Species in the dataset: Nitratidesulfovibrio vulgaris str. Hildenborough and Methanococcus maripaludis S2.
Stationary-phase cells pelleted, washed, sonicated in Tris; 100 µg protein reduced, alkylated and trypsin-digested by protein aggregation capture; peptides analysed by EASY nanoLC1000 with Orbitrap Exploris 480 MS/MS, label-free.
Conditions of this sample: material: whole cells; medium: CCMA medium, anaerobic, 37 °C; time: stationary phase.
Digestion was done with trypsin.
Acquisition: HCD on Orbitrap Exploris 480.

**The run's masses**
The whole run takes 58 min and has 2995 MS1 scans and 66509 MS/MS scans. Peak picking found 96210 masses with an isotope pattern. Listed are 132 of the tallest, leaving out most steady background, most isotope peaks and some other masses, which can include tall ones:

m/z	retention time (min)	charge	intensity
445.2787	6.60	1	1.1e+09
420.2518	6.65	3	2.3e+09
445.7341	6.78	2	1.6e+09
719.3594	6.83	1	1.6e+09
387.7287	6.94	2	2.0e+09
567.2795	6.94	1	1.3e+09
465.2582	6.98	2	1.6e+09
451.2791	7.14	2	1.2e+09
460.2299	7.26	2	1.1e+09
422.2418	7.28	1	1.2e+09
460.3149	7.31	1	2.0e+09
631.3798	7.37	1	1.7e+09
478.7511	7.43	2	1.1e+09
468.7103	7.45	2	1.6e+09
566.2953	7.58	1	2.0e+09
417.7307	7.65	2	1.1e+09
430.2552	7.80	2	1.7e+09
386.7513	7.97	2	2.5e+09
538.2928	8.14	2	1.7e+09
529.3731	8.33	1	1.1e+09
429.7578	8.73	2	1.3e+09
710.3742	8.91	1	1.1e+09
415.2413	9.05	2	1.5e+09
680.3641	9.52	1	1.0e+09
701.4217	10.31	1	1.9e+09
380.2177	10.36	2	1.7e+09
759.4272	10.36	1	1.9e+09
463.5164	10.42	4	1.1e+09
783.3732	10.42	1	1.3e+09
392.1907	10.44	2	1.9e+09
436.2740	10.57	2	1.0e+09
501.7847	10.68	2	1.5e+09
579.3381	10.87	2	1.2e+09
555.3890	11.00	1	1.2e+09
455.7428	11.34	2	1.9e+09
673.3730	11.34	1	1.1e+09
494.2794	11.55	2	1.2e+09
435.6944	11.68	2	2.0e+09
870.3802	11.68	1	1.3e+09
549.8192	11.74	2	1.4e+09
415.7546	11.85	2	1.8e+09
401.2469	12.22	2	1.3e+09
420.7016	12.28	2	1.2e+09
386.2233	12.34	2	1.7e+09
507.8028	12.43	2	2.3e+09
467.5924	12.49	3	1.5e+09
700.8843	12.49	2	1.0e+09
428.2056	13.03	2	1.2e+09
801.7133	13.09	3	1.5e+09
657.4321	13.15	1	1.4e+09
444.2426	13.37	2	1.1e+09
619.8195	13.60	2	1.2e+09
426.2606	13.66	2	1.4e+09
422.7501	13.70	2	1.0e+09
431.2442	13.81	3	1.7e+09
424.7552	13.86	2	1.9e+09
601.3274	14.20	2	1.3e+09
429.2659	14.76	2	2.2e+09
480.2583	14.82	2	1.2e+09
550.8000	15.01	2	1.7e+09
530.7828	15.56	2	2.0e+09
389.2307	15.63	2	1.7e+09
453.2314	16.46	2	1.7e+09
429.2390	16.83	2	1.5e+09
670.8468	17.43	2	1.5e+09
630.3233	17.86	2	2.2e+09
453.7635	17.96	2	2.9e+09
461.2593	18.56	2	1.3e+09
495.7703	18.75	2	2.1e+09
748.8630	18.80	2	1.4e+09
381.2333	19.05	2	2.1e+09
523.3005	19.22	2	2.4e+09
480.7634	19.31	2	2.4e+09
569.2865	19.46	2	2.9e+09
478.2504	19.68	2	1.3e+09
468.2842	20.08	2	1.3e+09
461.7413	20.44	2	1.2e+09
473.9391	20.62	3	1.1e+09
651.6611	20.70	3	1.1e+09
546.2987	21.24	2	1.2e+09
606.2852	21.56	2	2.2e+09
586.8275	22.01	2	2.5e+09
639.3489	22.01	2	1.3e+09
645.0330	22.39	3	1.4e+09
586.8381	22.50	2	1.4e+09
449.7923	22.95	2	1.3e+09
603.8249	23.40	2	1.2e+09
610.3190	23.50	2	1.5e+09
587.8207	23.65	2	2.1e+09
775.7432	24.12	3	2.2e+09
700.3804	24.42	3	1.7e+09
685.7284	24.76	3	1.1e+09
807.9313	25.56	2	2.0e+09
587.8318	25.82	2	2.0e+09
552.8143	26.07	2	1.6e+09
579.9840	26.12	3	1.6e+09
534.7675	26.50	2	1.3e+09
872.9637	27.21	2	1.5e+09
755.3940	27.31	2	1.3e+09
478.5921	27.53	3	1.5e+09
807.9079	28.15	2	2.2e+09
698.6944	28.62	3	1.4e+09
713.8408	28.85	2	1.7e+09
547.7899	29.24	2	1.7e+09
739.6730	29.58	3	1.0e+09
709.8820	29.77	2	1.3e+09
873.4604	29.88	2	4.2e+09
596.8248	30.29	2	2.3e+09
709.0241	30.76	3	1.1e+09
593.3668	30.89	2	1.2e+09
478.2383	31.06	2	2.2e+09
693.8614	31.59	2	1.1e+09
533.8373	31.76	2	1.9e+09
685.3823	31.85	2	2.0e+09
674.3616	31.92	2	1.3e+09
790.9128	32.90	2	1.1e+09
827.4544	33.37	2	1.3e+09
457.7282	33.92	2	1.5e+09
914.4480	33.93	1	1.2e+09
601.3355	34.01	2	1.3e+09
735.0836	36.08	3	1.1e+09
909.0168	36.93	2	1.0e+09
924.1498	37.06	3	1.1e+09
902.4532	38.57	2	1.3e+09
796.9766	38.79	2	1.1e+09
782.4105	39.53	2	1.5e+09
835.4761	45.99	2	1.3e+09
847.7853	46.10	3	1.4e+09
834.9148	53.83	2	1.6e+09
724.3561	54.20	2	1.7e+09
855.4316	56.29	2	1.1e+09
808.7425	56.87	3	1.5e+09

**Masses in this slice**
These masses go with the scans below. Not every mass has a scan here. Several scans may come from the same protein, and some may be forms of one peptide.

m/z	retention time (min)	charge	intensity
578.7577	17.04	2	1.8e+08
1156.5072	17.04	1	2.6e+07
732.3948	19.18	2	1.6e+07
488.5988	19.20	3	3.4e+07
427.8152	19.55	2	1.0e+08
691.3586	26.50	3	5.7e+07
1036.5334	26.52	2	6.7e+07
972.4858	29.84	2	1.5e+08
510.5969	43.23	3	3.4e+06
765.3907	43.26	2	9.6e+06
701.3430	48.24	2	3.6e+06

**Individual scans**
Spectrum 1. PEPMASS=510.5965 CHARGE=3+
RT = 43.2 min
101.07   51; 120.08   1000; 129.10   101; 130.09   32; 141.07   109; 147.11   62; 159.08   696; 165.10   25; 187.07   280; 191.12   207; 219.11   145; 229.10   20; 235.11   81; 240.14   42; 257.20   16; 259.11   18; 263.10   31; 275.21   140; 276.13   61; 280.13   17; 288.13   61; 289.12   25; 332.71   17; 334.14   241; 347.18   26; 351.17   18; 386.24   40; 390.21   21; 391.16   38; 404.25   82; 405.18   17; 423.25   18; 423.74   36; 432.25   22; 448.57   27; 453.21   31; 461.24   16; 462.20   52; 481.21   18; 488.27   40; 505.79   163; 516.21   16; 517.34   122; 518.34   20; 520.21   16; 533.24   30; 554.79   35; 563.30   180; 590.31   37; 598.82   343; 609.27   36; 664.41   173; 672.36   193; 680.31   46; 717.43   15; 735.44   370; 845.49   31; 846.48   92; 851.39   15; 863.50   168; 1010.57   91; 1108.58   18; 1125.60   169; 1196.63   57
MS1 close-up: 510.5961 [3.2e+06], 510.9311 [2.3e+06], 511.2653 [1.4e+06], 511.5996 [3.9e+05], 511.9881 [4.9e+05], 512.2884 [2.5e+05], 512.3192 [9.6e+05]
Marked peaks: 147.11 is y1 +K; 275.21 is y2 +K; 404.25 is y3 +E; 517.34 is y4 +L; 664.41 is y5 +F; 332.71 is y5²⁺; 735.44 is y6 +A; 863.50 is y7 +Q; 432.25 is y7²⁺; 1010.57 is y8 +F; 505.79 is y8²⁺; 1125.60 is y9 +D; 563.30 is y9²⁺; 1196.63 is y10 +A; 598.82 is y10²⁺; 672.36 is y11²⁺ +F; 448.57 is y11³⁺; 187.07 is b2 +DA; 334.14 is b3 +F; 405.18 is b4 +A; 520.21 is b5 +D; 129.10 is y1-H2O; 130.09 is y1-NH3; 257.20 is y2-H2O; 386.24 is y3-H2O; 717.43 is y6-H2O; 845.49 is y7-H2O; 846.48 is y7-NH3; 423.25 is y7-H2O²⁺; 423.74 is y7-NH3²⁺; 1108.58 is y9-NH3; 554.79 is y9-NH3²⁺; 590.31 is y10-NH3²⁺; 159.08 is a2; 191.12 is internal-AF-CO; 219.11 is internal-AF; 235.11 is internal-DF-CO; 263.10 is internal-DF; 276.13 is internal-FQ; 347.18 is internal-FQA; 390.21 is internal-FLE; 391.16 is internal-DFQ; 461.24 is internal-AFLE; 462.20 is internal-ADFQ; 101.07 is Q immonium; 120.08 is F immonium
Sequences that fit:
- DAFADFQAFLEKK (prob. 99%)
From: Phosphonate ABC transporter, periplasmic phosphonate-binding protein, putative (DVU_1937, Q72AQ5, Nitratidesulfovibrio vulgaris)

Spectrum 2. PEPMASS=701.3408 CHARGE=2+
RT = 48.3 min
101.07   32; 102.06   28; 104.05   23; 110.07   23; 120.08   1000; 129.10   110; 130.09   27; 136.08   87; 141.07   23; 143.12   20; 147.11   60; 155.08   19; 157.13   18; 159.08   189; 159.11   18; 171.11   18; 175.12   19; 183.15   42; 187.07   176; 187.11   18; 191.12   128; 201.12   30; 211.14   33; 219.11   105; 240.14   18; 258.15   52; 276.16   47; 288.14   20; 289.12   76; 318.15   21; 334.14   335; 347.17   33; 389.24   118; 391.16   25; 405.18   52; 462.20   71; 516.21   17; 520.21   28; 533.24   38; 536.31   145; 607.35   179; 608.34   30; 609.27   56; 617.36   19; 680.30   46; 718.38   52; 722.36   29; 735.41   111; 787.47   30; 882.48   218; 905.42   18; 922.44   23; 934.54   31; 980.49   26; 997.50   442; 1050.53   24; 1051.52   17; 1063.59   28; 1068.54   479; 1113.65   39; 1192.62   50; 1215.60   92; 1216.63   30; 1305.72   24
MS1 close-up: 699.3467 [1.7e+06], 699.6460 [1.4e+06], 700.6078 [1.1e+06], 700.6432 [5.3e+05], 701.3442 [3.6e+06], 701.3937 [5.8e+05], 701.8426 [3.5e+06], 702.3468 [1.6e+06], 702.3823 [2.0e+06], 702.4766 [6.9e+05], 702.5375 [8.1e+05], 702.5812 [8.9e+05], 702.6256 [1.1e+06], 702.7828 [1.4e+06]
Relative to scan 1, this peptide measures about 128.10 Da lighter. Recurring here: scan 1's b2, b3, b4, b5 and y1. Shifted by that mass: that scan's y4 to 389.24 (y3 here), y5 to 536.31 (y4 here), y6 to 607.35 (y5 here), y7 to 735.41 (y6 here), y8 to 882.48 (y7 here).
Marked peaks: 147.11 is y1 +K; 389.24 is y3 +LE; 536.31 is y4 +F; 607.35 is y5 +A; 735.41 is y6 +Q; 882.48 is y7 +F; 997.50 is y8 +D; 1068.54 is y9 +A; 1215.60 is y10 +F; 187.07 is b2 +DA; 334.14 is b3 +F; 405.18 is b4 +A; 520.21 is b5 +D; 129.10 is y1-H2O; 130.09 is y1-NH3; 258.15 is y2-H2O; 718.38 is y6-NH3; 1050.53 is y9-H2O; 1051.52 is y9-NH3; 159.08 is a2; 191.12 is internal-AF-CO; 219.11 is internal-AF; 347.17 is internal-FQA; 391.16 is internal-DFQ; 462.20 is internal-ADFQ; 101.07 is Q immonium; 102.06 is E immonium; 120.08 is F immonium
Sequences that fit:
- DAFADFQAFLEK (prob. 99%)
From: Phosphonate ABC transporter, periplasmic phosphonate-binding protein, putative (DVU_1937, Q72AQ5, Nitratidesulfovibrio vulgaris)

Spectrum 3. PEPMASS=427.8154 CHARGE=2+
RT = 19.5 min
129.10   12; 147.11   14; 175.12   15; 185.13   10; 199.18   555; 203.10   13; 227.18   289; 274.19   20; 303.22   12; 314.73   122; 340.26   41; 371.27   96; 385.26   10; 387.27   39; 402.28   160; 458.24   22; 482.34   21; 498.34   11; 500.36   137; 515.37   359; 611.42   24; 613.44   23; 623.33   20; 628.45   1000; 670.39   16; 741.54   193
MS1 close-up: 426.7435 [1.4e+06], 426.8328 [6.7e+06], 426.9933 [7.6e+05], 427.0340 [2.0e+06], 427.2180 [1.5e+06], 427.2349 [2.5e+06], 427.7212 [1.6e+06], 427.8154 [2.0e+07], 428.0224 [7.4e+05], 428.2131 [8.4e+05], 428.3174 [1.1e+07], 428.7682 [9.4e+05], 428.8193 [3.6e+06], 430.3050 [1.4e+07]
Marked peaks: 147.11 is y1 +K; 303.22 is y2 +R; 402.28 is y3 +V; 515.37 is y4 +I; 628.45 is y5 +L; 314.73 is y5²⁺; 741.54 is y6 +L; 371.27 is y6²⁺; 227.18 is b2 +LL; 340.26 is b3 +L; 129.10 is y1-H2O; 385.26 is y3-NH3; 498.34 is y4-NH3; 611.42 is y5-NH3; 199.18 is a2; 482.34 is internal-LIVR
Sequences that fit:
- LLLIVRK (prob. 99%)
From: Phosphonate ABC transporter, periplasmic phosphonate-binding protein, putative (DVU_1937, Q72AQ5, Nitratidesulfovibrio vulgaris)

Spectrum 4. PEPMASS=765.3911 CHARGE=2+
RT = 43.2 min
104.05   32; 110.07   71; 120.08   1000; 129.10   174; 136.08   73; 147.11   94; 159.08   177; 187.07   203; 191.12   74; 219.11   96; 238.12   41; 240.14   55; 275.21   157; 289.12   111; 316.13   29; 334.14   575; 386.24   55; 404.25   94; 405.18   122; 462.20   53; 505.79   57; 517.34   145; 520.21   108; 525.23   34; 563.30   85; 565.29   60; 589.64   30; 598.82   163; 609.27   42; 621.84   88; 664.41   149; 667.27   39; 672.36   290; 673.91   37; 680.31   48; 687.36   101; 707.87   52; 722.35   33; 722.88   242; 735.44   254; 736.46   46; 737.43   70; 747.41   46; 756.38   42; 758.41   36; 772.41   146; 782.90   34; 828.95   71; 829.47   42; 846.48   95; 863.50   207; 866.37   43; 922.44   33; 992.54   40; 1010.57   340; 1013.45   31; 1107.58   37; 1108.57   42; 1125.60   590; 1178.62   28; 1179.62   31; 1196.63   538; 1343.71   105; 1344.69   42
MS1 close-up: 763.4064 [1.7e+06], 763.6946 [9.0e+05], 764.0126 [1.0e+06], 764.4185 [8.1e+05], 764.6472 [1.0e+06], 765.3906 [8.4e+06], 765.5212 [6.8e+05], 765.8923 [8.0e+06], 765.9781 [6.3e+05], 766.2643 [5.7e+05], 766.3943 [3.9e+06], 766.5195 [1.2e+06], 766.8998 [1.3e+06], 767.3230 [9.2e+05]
The same neutral mass as scan 1, in a different charge state and at about the same time. Recurring here: scan 1's y7, y8, y8²⁺, y9, y9²⁺, y10, y10²⁺ and y11²⁺.
Marked peaks: 147.11 is y1 +K; 275.21 is y2 +K; 404.25 is y3 +E; 517.34 is y4 +L; 664.41 is y5 +F; 735.44 is y6 +A; 863.50 is y7 +Q; 1010.57 is y8 +F; 505.79 is y8²⁺; 1125.60 is y9 +D; 563.30 is y9²⁺; 1196.63 is y10 +A; 598.82 is y10²⁺; 1343.71 is y11 +F; 672.36 is y11²⁺; 707.87 is y12²⁺ +A; 187.07 is b2 +DA; 334.14 is b3 +F; 405.18 is b4 +A; 520.21 is b5 +D; 667.27 is b6 +F; 866.37 is b8 +QA; 1013.45 is b9 +F; 129.10 is y1-H2O; 386.24 is y3-H2O; 846.48 is y7-NH3; 1107.58 is y9-H2O; 1108.57 is y9-NH3; 1178.62 is y10-H2O; 316.13 is b3-H2O; 159.08 is a2; 756.38 is prec-H2O²⁺; 191.12 is internal-AF-CO; 219.11 is internal-AF; 462.20 is internal-ADFQ; 120.08 is F immonium; 1179.62 is y10-H2O iso1
Sequences that fit:
- DAFADFQAFLEKK (prob. 99%)
From: Phosphonate ABC transporter, periplasmic phosphonate-binding protein, putative (DVU_1937, Q72AQ5, Nitratidesulfovibrio vulgaris)

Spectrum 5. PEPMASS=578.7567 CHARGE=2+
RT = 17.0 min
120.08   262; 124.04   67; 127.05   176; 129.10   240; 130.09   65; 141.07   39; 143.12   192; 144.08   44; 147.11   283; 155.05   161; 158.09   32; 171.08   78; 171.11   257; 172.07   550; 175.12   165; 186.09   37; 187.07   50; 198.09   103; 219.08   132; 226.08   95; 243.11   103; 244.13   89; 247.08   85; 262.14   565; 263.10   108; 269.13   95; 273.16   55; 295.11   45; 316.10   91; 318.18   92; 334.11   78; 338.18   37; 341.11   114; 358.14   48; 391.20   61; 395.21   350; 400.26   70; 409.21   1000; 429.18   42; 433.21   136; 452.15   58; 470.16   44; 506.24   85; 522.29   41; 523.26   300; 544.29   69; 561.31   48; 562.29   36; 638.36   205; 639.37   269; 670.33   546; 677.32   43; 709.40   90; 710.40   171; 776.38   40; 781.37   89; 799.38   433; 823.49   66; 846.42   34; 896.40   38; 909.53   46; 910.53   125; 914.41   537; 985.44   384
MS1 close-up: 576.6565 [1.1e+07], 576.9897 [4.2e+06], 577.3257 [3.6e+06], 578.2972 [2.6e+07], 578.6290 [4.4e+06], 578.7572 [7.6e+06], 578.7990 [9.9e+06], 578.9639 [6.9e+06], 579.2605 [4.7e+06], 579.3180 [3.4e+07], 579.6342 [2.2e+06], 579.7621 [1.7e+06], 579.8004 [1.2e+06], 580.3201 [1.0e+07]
Marked peaks: 175.12 is y1 +R; 338.18 is y2 +Y; 395.21 is y3 +G; 523.26 is y4 +Q; 670.33 is y5 +F; 799.38 is y6 +E; 914.41 is y7 +D; 985.44 is y8 +A; 172.07 is b2 +GN; 243.11 is b3 +A; 358.14 is b4 +D; 158.09 is y1-NH3; 506.24 is y4-NH3; 781.37 is y6-H2O; 896.40 is y7-H2O; 155.05 is b2-NH3; 226.08 is b3-NH3; 341.11 is b4-NH3; 144.08 is a2; 186.09 is internal-NA; 187.07 is internal-AD; 120.08 is F immonium
Sequences that fit:
- GNADEFQGYR (prob. 99%)
From: Phosphonate ABC transporter, periplasmic phosphonate-binding protein, putative (DVU_1937, Q72AQ5, Nitratidesulfovibrio vulgaris)

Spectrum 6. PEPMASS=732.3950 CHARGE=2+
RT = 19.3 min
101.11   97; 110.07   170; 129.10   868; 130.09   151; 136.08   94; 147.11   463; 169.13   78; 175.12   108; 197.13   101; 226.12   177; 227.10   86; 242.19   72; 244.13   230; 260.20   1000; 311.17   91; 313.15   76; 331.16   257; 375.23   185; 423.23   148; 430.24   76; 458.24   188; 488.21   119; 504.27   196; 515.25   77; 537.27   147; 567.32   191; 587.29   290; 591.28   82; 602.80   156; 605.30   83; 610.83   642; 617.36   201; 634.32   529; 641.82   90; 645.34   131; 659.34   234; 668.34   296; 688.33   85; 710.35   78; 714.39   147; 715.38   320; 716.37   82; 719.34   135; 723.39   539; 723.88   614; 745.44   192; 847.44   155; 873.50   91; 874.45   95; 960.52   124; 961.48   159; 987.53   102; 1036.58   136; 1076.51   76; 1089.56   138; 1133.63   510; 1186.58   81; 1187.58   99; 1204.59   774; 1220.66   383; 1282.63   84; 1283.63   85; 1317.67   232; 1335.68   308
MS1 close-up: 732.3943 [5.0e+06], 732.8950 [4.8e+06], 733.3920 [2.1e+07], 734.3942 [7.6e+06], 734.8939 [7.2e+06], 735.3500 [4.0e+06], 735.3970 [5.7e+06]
Marked peaks: 147.11 is y1 +K; 260.20 is y2 +L; 375.23 is y3 +D; 504.27 is y4 +E; 617.36 is y5 +L; 745.44 is y6 +K; 873.50 is y7 +Q; 1036.58 is y8 +Y; 1133.63 is y9 +P; 567.32 is y9²⁺; 1220.66 is y10 +S; 610.83 is y10²⁺; 1335.68 is y11 +D; 668.34 is y11²⁺; 244.13 is b2 +KD; 331.16 is b3 +S; 591.28 is b5 +PY; 719.34 is b6 +Q; 847.44 is b7 +K; 960.52 is b8 +L; 1089.56 is b9 +E; 1204.59 is b10 +D; 602.80 is b10²⁺; 1317.67 is b11 +L; 659.34 is b11²⁺; 129.10 is y1-H2O; 130.09 is y1-NH3; 242.19 is y2-H2O; 226.12 is b2-H2O; 227.10 is b2-NH3; 313.15 is b3-H2O; 1186.58 is b10-H2O; 1187.58 is b10-NH3; 101.11 is a1; 723.39 is prec-H2O²⁺; 723.88 is prec-NH3²⁺; 136.08 is Y immonium
Sequences that fit:
- KDSPYQKLEDLK (prob. 99%)
From: Phosphonate ABC transporter, periplasmic phosphonate-binding protein, putative (DVU_1937, Q72AQ5, Nitratidesulfovibrio vulgaris)

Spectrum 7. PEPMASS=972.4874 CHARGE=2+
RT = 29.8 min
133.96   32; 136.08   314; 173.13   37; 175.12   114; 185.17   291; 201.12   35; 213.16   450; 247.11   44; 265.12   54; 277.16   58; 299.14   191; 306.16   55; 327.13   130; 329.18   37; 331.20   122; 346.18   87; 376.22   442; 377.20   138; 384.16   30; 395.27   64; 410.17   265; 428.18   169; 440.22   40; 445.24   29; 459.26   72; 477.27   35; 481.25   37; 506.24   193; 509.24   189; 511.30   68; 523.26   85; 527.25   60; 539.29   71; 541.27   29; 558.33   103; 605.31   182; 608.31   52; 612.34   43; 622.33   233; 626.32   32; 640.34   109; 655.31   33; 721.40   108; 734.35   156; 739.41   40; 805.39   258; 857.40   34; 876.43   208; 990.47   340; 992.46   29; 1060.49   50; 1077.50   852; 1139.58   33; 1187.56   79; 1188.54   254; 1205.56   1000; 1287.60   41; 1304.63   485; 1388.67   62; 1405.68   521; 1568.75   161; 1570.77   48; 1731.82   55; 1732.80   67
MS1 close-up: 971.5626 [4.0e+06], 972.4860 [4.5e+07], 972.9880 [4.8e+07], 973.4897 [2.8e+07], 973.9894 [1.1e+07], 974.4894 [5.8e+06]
Marked peaks: 175.12 is y1 +R; 306.16 is y2 +M; 377.20 is y3 +A; 506.24 is y4 +E; 605.31 is y5 +V; 734.35 is y6 +E; 805.39 is y7 +A; 876.43 is y8 +A; 990.47 is y9 +N; 1077.50 is y10 +S; 1205.56 is y11 +Q; 1304.63 is y12 +V; 1405.68 is y13 +T; 1568.75 is y14 +Y; 213.16 is b2 +VI; 376.22 is b3 +Y; 539.29 is b4 +Y; 640.34 is b5 +T; 739.41 is b6 +V; 1139.58 is b10; 1060.49 is y10-NH3; 1187.56 is y11-H2O; 1188.54 is y11-NH3; 1287.60 is y12-NH3; 857.40 is y15-H2O²⁺; 622.33 is b5-H2O; 721.40 is b6-H2O; 185.17 is a2; 511.30 is a4; 612.34 is a5; 173.13 is internal-TV-CO; 201.12 is internal-TV; 247.11 is internal-YT-H2O; 265.12 is internal-YT; 277.16 is internal-IY; 299.14 is internal-YY-CO; 327.13 is internal-YY; 329.18 is internal-TVQ; 410.17 is internal-YYT-H2O; 428.18 is internal-YYT; 440.22 is internal-IYY; 527.25 is internal-YYTV; 541.27 is internal-IYYT; 136.08 is Y immonium
Sequences that fit:
- VIYYTVQSNAAEVEAMR (prob. 99%)
From: Phosphonate ABC transporter, periplasmic phosphonate-binding protein, putative (DVU_1937, Q72AQ5, Nitratidesulfovibrio vulgaris)

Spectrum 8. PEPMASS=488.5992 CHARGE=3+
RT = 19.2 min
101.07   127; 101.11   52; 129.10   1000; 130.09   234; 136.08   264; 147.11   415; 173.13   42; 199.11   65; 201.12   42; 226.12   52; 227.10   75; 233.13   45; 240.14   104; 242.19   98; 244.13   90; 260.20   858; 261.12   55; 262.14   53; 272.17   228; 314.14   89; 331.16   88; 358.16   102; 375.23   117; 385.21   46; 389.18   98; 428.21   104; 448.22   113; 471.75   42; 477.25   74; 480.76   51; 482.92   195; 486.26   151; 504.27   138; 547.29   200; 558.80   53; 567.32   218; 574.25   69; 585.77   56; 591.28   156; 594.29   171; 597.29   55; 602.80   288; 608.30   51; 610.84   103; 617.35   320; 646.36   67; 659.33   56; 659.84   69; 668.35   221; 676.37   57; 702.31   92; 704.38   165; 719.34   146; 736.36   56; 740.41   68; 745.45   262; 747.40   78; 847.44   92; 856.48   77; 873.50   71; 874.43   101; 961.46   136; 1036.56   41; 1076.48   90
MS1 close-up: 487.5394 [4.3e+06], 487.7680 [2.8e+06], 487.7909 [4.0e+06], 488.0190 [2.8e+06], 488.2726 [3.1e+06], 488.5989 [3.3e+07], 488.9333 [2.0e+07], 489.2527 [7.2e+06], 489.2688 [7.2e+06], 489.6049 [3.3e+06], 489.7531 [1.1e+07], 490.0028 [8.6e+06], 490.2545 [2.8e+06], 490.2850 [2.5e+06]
Same neutral mass as scan 6, in a different charge state and at about the same time. Recurring here: that scan's y4, y5, y6, y7, y8, y9²⁺, y10²⁺ and y11²⁺.
Marked peaks: 147.11 is y1 +K; 260.20 is y2 +L; 375.23 is y3 +D; 504.27 is y4 +E; 617.35 is y5 +L; 745.45 is y6 +K; 873.50 is y7 +Q; 1036.56 is y8 +Y; 567.32 is y9²⁺ +P; 610.84 is y10²⁺ +S; 668.35 is y11²⁺ +D; 244.13 is b2 +KD; 331.16 is b3 +S; 428.21 is b4 +P; 591.28 is b5 +Y; 719.34 is b6 +Q; 847.44 is b7 +K; 480.76 is b8²⁺ +L; 602.80 is b10²⁺ +ED; 659.33 is b11²⁺ +L; 129.10 is y1-H2O; 130.09 is y1-NH3; 242.19 is y2-H2O; 486.26 is y4-H2O; 856.48 is y7-NH3; 558.80 is y9-NH3²⁺; 659.84 is y11-NH3²⁺; 226.12 is b2-H2O; 227.10 is b2-NH3; 314.14 is b3-NH3; 574.25 is b5-NH3; 702.31 is b6-NH3; 471.75 is b8-H2O²⁺; 594.29 is b10-NH3²⁺; 101.11 is a1; 482.92 is prec-NH3³⁺; 233.13 is internal-PY-CO; 261.12 is internal-PY; 358.16 is internal-LED; 389.18 is internal-PYQ; 101.07 is Q immonium; 136.08 is Y immonium
Sequences that fit:
- KDSPYQKLEDLK (prob. 99%)
From: Phosphonate ABC transporter, periplasmic phosphonate-binding protein, putative (DVU_1937, Q72AQ5, Nitratidesulfovibrio vulgaris)
Further peaks fit a co-eluting peptide: ETTVVWDK [z=2] - 262.14 is y2; 448.22 is y3; 547.29 is y4; 646.36 is y5; 747.40 is y6

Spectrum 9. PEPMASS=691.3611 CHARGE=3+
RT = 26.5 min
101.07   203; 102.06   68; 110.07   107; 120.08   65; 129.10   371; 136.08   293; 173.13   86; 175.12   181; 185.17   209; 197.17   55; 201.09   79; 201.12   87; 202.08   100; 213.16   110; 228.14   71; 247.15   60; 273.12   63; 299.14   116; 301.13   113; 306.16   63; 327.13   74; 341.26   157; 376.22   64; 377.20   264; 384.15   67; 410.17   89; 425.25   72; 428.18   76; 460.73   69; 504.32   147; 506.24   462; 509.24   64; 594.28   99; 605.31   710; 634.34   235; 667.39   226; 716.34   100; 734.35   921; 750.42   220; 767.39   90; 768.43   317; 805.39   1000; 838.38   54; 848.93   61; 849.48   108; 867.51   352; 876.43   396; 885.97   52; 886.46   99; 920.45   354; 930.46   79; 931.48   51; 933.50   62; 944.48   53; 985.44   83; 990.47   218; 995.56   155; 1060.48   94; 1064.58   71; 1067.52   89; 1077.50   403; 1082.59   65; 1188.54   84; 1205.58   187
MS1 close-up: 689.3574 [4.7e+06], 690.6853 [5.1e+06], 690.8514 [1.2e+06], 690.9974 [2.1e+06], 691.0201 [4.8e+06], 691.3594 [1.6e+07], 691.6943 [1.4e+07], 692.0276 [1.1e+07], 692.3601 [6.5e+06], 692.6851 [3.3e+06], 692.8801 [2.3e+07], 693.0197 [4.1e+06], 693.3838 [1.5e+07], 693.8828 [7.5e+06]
Compared with scan 7, the neutral mass is about 128.10 Da heavier. Shared peaks include scan 7's y3, y4, y5, y6, y7, y8, y9 and y10. Moved by the same mass: scan 7's b2 to 341.26 (b3 here), b3 to 504.32 (b4 here), b4 to 667.39 (b5 here), b5 to 768.43 (b6 here), b6 to 867.51 (b7 here).
Marked peaks: 175.12 is y1 +R; 306.16 is y2 +M; 377.20 is y3 +A; 506.24 is y4 +E; 605.31 is y5 +V; 734.35 is y6 +E; 805.39 is y7 +A; 876.43 is y8 +A; 990.47 is y9 +N; 1077.50 is y10 +S; 341.26 is b3 +KVI; 504.32 is b4 +Y; 667.39 is b5 +Y; 768.43 is b6 +T; 867.51 is b7 +V; 995.56 is b8 +Q; 1082.59 is b9 +S; 634.34 is b11²⁺ +NA; 716.34 is y6-H2O; 1060.48 is y10-NH3; 1188.54 is y11-NH3; 594.28 is y11-H2O²⁺; 750.42 is b6-H2O; 425.25 is b7-H2O²⁺; 1064.58 is b9-H2O; 173.13 is internal-TV-CO; 185.17 is internal-VI-CO; 201.09 is internal-AE; 201.12 is internal-TV; 202.08 is internal-SN; 213.16 is internal-VI; 228.14 is internal-VQ; 273.12 is internal-SNA; 299.14 is internal-YY-CO; 327.13 is internal-YY; 376.22 is internal-VIY; 410.17 is internal-YYT-H2O; 428.18 is internal-YYT; 101.07 is Q immonium; 102.06 is E immonium; 136.08 is Y immonium
Sequences that fit:
- KVIYYTVQSNAAEVEAMR (prob. 99%)
From: Phosphonate ABC transporter, periplasmic phosphonate-binding protein, putative (DVU_1937, Q72AQ5, Nitratidesulfovibrio vulgaris)

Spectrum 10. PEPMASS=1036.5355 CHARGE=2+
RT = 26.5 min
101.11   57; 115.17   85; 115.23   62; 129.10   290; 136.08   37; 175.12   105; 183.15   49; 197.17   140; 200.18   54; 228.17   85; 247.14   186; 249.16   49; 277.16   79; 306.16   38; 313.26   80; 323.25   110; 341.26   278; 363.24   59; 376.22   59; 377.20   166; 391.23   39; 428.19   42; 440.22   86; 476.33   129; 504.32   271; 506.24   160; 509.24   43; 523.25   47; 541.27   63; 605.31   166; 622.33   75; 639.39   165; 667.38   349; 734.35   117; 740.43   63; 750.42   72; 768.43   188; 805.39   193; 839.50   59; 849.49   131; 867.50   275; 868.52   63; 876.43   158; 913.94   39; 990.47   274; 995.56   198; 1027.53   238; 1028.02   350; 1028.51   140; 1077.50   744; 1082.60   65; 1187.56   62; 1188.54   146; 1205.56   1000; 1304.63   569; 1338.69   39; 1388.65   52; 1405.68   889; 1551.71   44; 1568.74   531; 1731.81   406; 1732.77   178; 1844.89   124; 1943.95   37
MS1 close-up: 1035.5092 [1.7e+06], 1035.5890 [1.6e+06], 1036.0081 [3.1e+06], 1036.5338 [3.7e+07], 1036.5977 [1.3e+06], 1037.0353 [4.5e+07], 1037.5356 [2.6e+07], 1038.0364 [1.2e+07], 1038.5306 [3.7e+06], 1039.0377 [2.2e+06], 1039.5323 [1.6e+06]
Same neutral mass as scan 9, at another charge and at about the same time. The peaks in common include that scan's y3, y4, y5, y6, y7, y8, y9 and y10.
Marked peaks: 175.12 is y1 +R; 306.16 is y2 +M; 377.20 is y3 +A; 506.24 is y4 +E; 605.31 is y5 +V; 734.35 is y6 +E; 805.39 is y7 +A; 876.43 is y8 +A; 990.47 is y9 +N; 1077.50 is y10 +S; 1205.56 is y11 +Q; 1304.63 is y12 +V; 1405.68 is y13 +T; 1568.74 is y14 +Y; 1731.81 is y15 +Y; 1844.89 is y16 +I; 1943.95 is y17 +V; 228.17 is b2 +KV; 341.26 is b3 +I; 504.32 is b4 +Y; 667.38 is b5 +Y; 768.43 is b6 +T; 867.50 is b7 +V; 995.56 is b8 +Q; 1082.60 is b9 +S; 1188.54 is y11-NH3; 1388.65 is y13-NH3; 1551.71 is y14-NH3; 913.94 is y16-H2O²⁺; 323.25 is b3-H2O; 750.42 is b6-H2O; 849.49 is b7-H2O; 101.11 is a1; 200.18 is a2; 313.26 is a3; 476.33 is a4; 639.39 is a5; 740.43 is a6; 839.50 is a7; 1027.53 is prec-H2O²⁺; 1028.02 is prec-NH3²⁺; 249.16 is internal-IY-CO; 277.16 is internal-IY; 376.22 is internal-VIY; 428.19 is internal-YYT; 440.22 is internal-IYY; 541.27 is internal-IYYT; 136.08 is Y immonium
Sequences that fit:
- KVIYYTVQSNAAEVEAMR (prob. 99%)
From: Phosphonate ABC transporter, periplasmic phosphonate-binding protein, putative (DVU_1937, Q72AQ5, Nitratidesulfovibrio vulgaris)

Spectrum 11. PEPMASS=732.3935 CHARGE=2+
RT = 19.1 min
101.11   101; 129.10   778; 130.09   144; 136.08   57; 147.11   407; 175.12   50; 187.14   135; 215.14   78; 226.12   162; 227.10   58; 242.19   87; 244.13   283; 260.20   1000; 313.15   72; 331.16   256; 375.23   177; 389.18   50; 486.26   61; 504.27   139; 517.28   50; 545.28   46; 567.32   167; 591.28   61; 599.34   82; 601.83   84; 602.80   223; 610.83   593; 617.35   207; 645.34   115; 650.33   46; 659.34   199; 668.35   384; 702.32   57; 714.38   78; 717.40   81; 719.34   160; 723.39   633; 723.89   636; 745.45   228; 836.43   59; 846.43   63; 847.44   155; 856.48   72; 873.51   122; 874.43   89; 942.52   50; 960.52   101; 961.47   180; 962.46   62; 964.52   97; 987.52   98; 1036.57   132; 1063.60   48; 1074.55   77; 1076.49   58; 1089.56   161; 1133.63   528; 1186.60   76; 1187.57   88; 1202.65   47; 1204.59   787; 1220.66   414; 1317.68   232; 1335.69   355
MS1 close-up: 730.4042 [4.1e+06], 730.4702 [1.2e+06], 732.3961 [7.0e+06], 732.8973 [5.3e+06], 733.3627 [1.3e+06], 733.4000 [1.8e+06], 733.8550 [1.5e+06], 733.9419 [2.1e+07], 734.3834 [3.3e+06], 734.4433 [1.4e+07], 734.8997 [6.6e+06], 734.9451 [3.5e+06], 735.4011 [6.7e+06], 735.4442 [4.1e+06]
Same precursor as scan 6 and at about the same time. Recurring here: that scan's y7, y8, y9, y9²⁺, y10, y10²⁺, y11 and y11²⁺.
Marked peaks: 147.11 is y1 +K; 260.20 is y2 +L; 375.23 is y3 +D; 504.27 is y4 +E; 617.35 is y5 +L; 745.45 is y6 +K; 873.51 is y7 +Q; 1036.57 is y8 +Y; 1133.63 is y9 +P; 567.32 is y9²⁺; 1220.66 is y10 +S; 610.83 is y10²⁺; 1335.69 is y11 +D; 668.35 is y11²⁺; 244.13 is b2 +KD; 331.16 is b3 +S; 591.28 is b5 +PY; 719.34 is b6 +Q; 847.44 is b7 +K; 960.52 is b8 +L; 1089.56 is b9 +E; 545.28 is b9²⁺; 1204.59 is b10 +D; 602.80 is b10²⁺; 1317.68 is b11 +L; 659.34 is b11²⁺; 129.10 is y1-H2O; 130.09 is y1-NH3; 242.19 is y2-H2O; 486.26 is y4-H2O; 599.34 is y5-H2O; 856.48 is y7-NH3; 1202.65 is y10-H2O; 601.83 is y10-H2O²⁺; 226.12 is b2-H2O; 227.10 is b2-NH3; 313.15 is b3-H2O; 942.52 is b8-H2O; 1187.57 is b10-NH3; 650.33 is b11-H2O²⁺; 101.11 is a1; 723.39 is prec-H2O²⁺; 723.89 is prec-NH3²⁺; 389.18 is internal-PYQ; 517.28 is internal-PYQK; 136.08 is Y immonium
Sequences that fit:
- KDSPYQKLEDLK (prob. 99%)
From: Phosphonate ABC transporter, periplasmic phosphonate-binding protein, putative (DVU_1937, Q72AQ5, Nitratidesulfovibrio vulgaris)

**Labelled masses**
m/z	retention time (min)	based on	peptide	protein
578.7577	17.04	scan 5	GNADEFQGYR	Phosphonate ABC transporter, periplasmic phosphonate-binding protein, putative (Q72AQ5)
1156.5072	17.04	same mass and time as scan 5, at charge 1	GNADEFQGYR	Phosphonate ABC transporter, periplasmic phosphonate-binding protein, putative (Q72AQ5)
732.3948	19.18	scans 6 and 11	KDSPYQKLEDLK	Phosphonate ABC transporter, periplasmic phosphonate-binding protein, putative (Q72AQ5)
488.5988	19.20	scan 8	KDSPYQKLEDLK	Phosphonate ABC transporter, periplasmic phosphonate-binding protein, putative (Q72AQ5)
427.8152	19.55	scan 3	LLLIVRK	Phosphonate ABC transporter, periplasmic phosphonate-binding protein, putative (Q72AQ5)
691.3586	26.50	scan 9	KVIYYTVQSNAAEVEAMR	Phosphonate ABC transporter, periplasmic phosphonate-binding protein, putative (Q72AQ5)
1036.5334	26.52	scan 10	KVIYYTVQSNAAEVEAMR	Phosphonate ABC transporter, periplasmic phosphonate-binding protein, putative (Q72AQ5)
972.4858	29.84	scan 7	VIYYTVQSNAAEVEAMR	Phosphonate ABC transporter, periplasmic phosphonate-binding protein, putative (Q72AQ5)
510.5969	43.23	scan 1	DAFADFQAFLEKK	Phosphonate ABC transporter, periplasmic phosphonate-binding protein, putative (Q72AQ5)
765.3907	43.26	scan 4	DAFADFQAFLEKK	Phosphonate ABC transporter, periplasmic phosphonate-binding protein, putative (Q72AQ5)
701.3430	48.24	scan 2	DAFADFQAFLEK	Phosphonate ABC transporter, periplasmic phosphonate-binding protein, putative (Q72AQ5)

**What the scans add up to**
- Scans 1, 2, 3, 4, 5, 6, 7, 8, 9, 10 and 11: 7 peptides of Phosphonate ABC transporter, periplasmic phosphonate-binding protein, putative (DVU_1937, Q72AQ5, Nitratidesulfovibrio vulgaris). These scans cover residues 75-87, 91-108 and 138-165 of its 337 residues.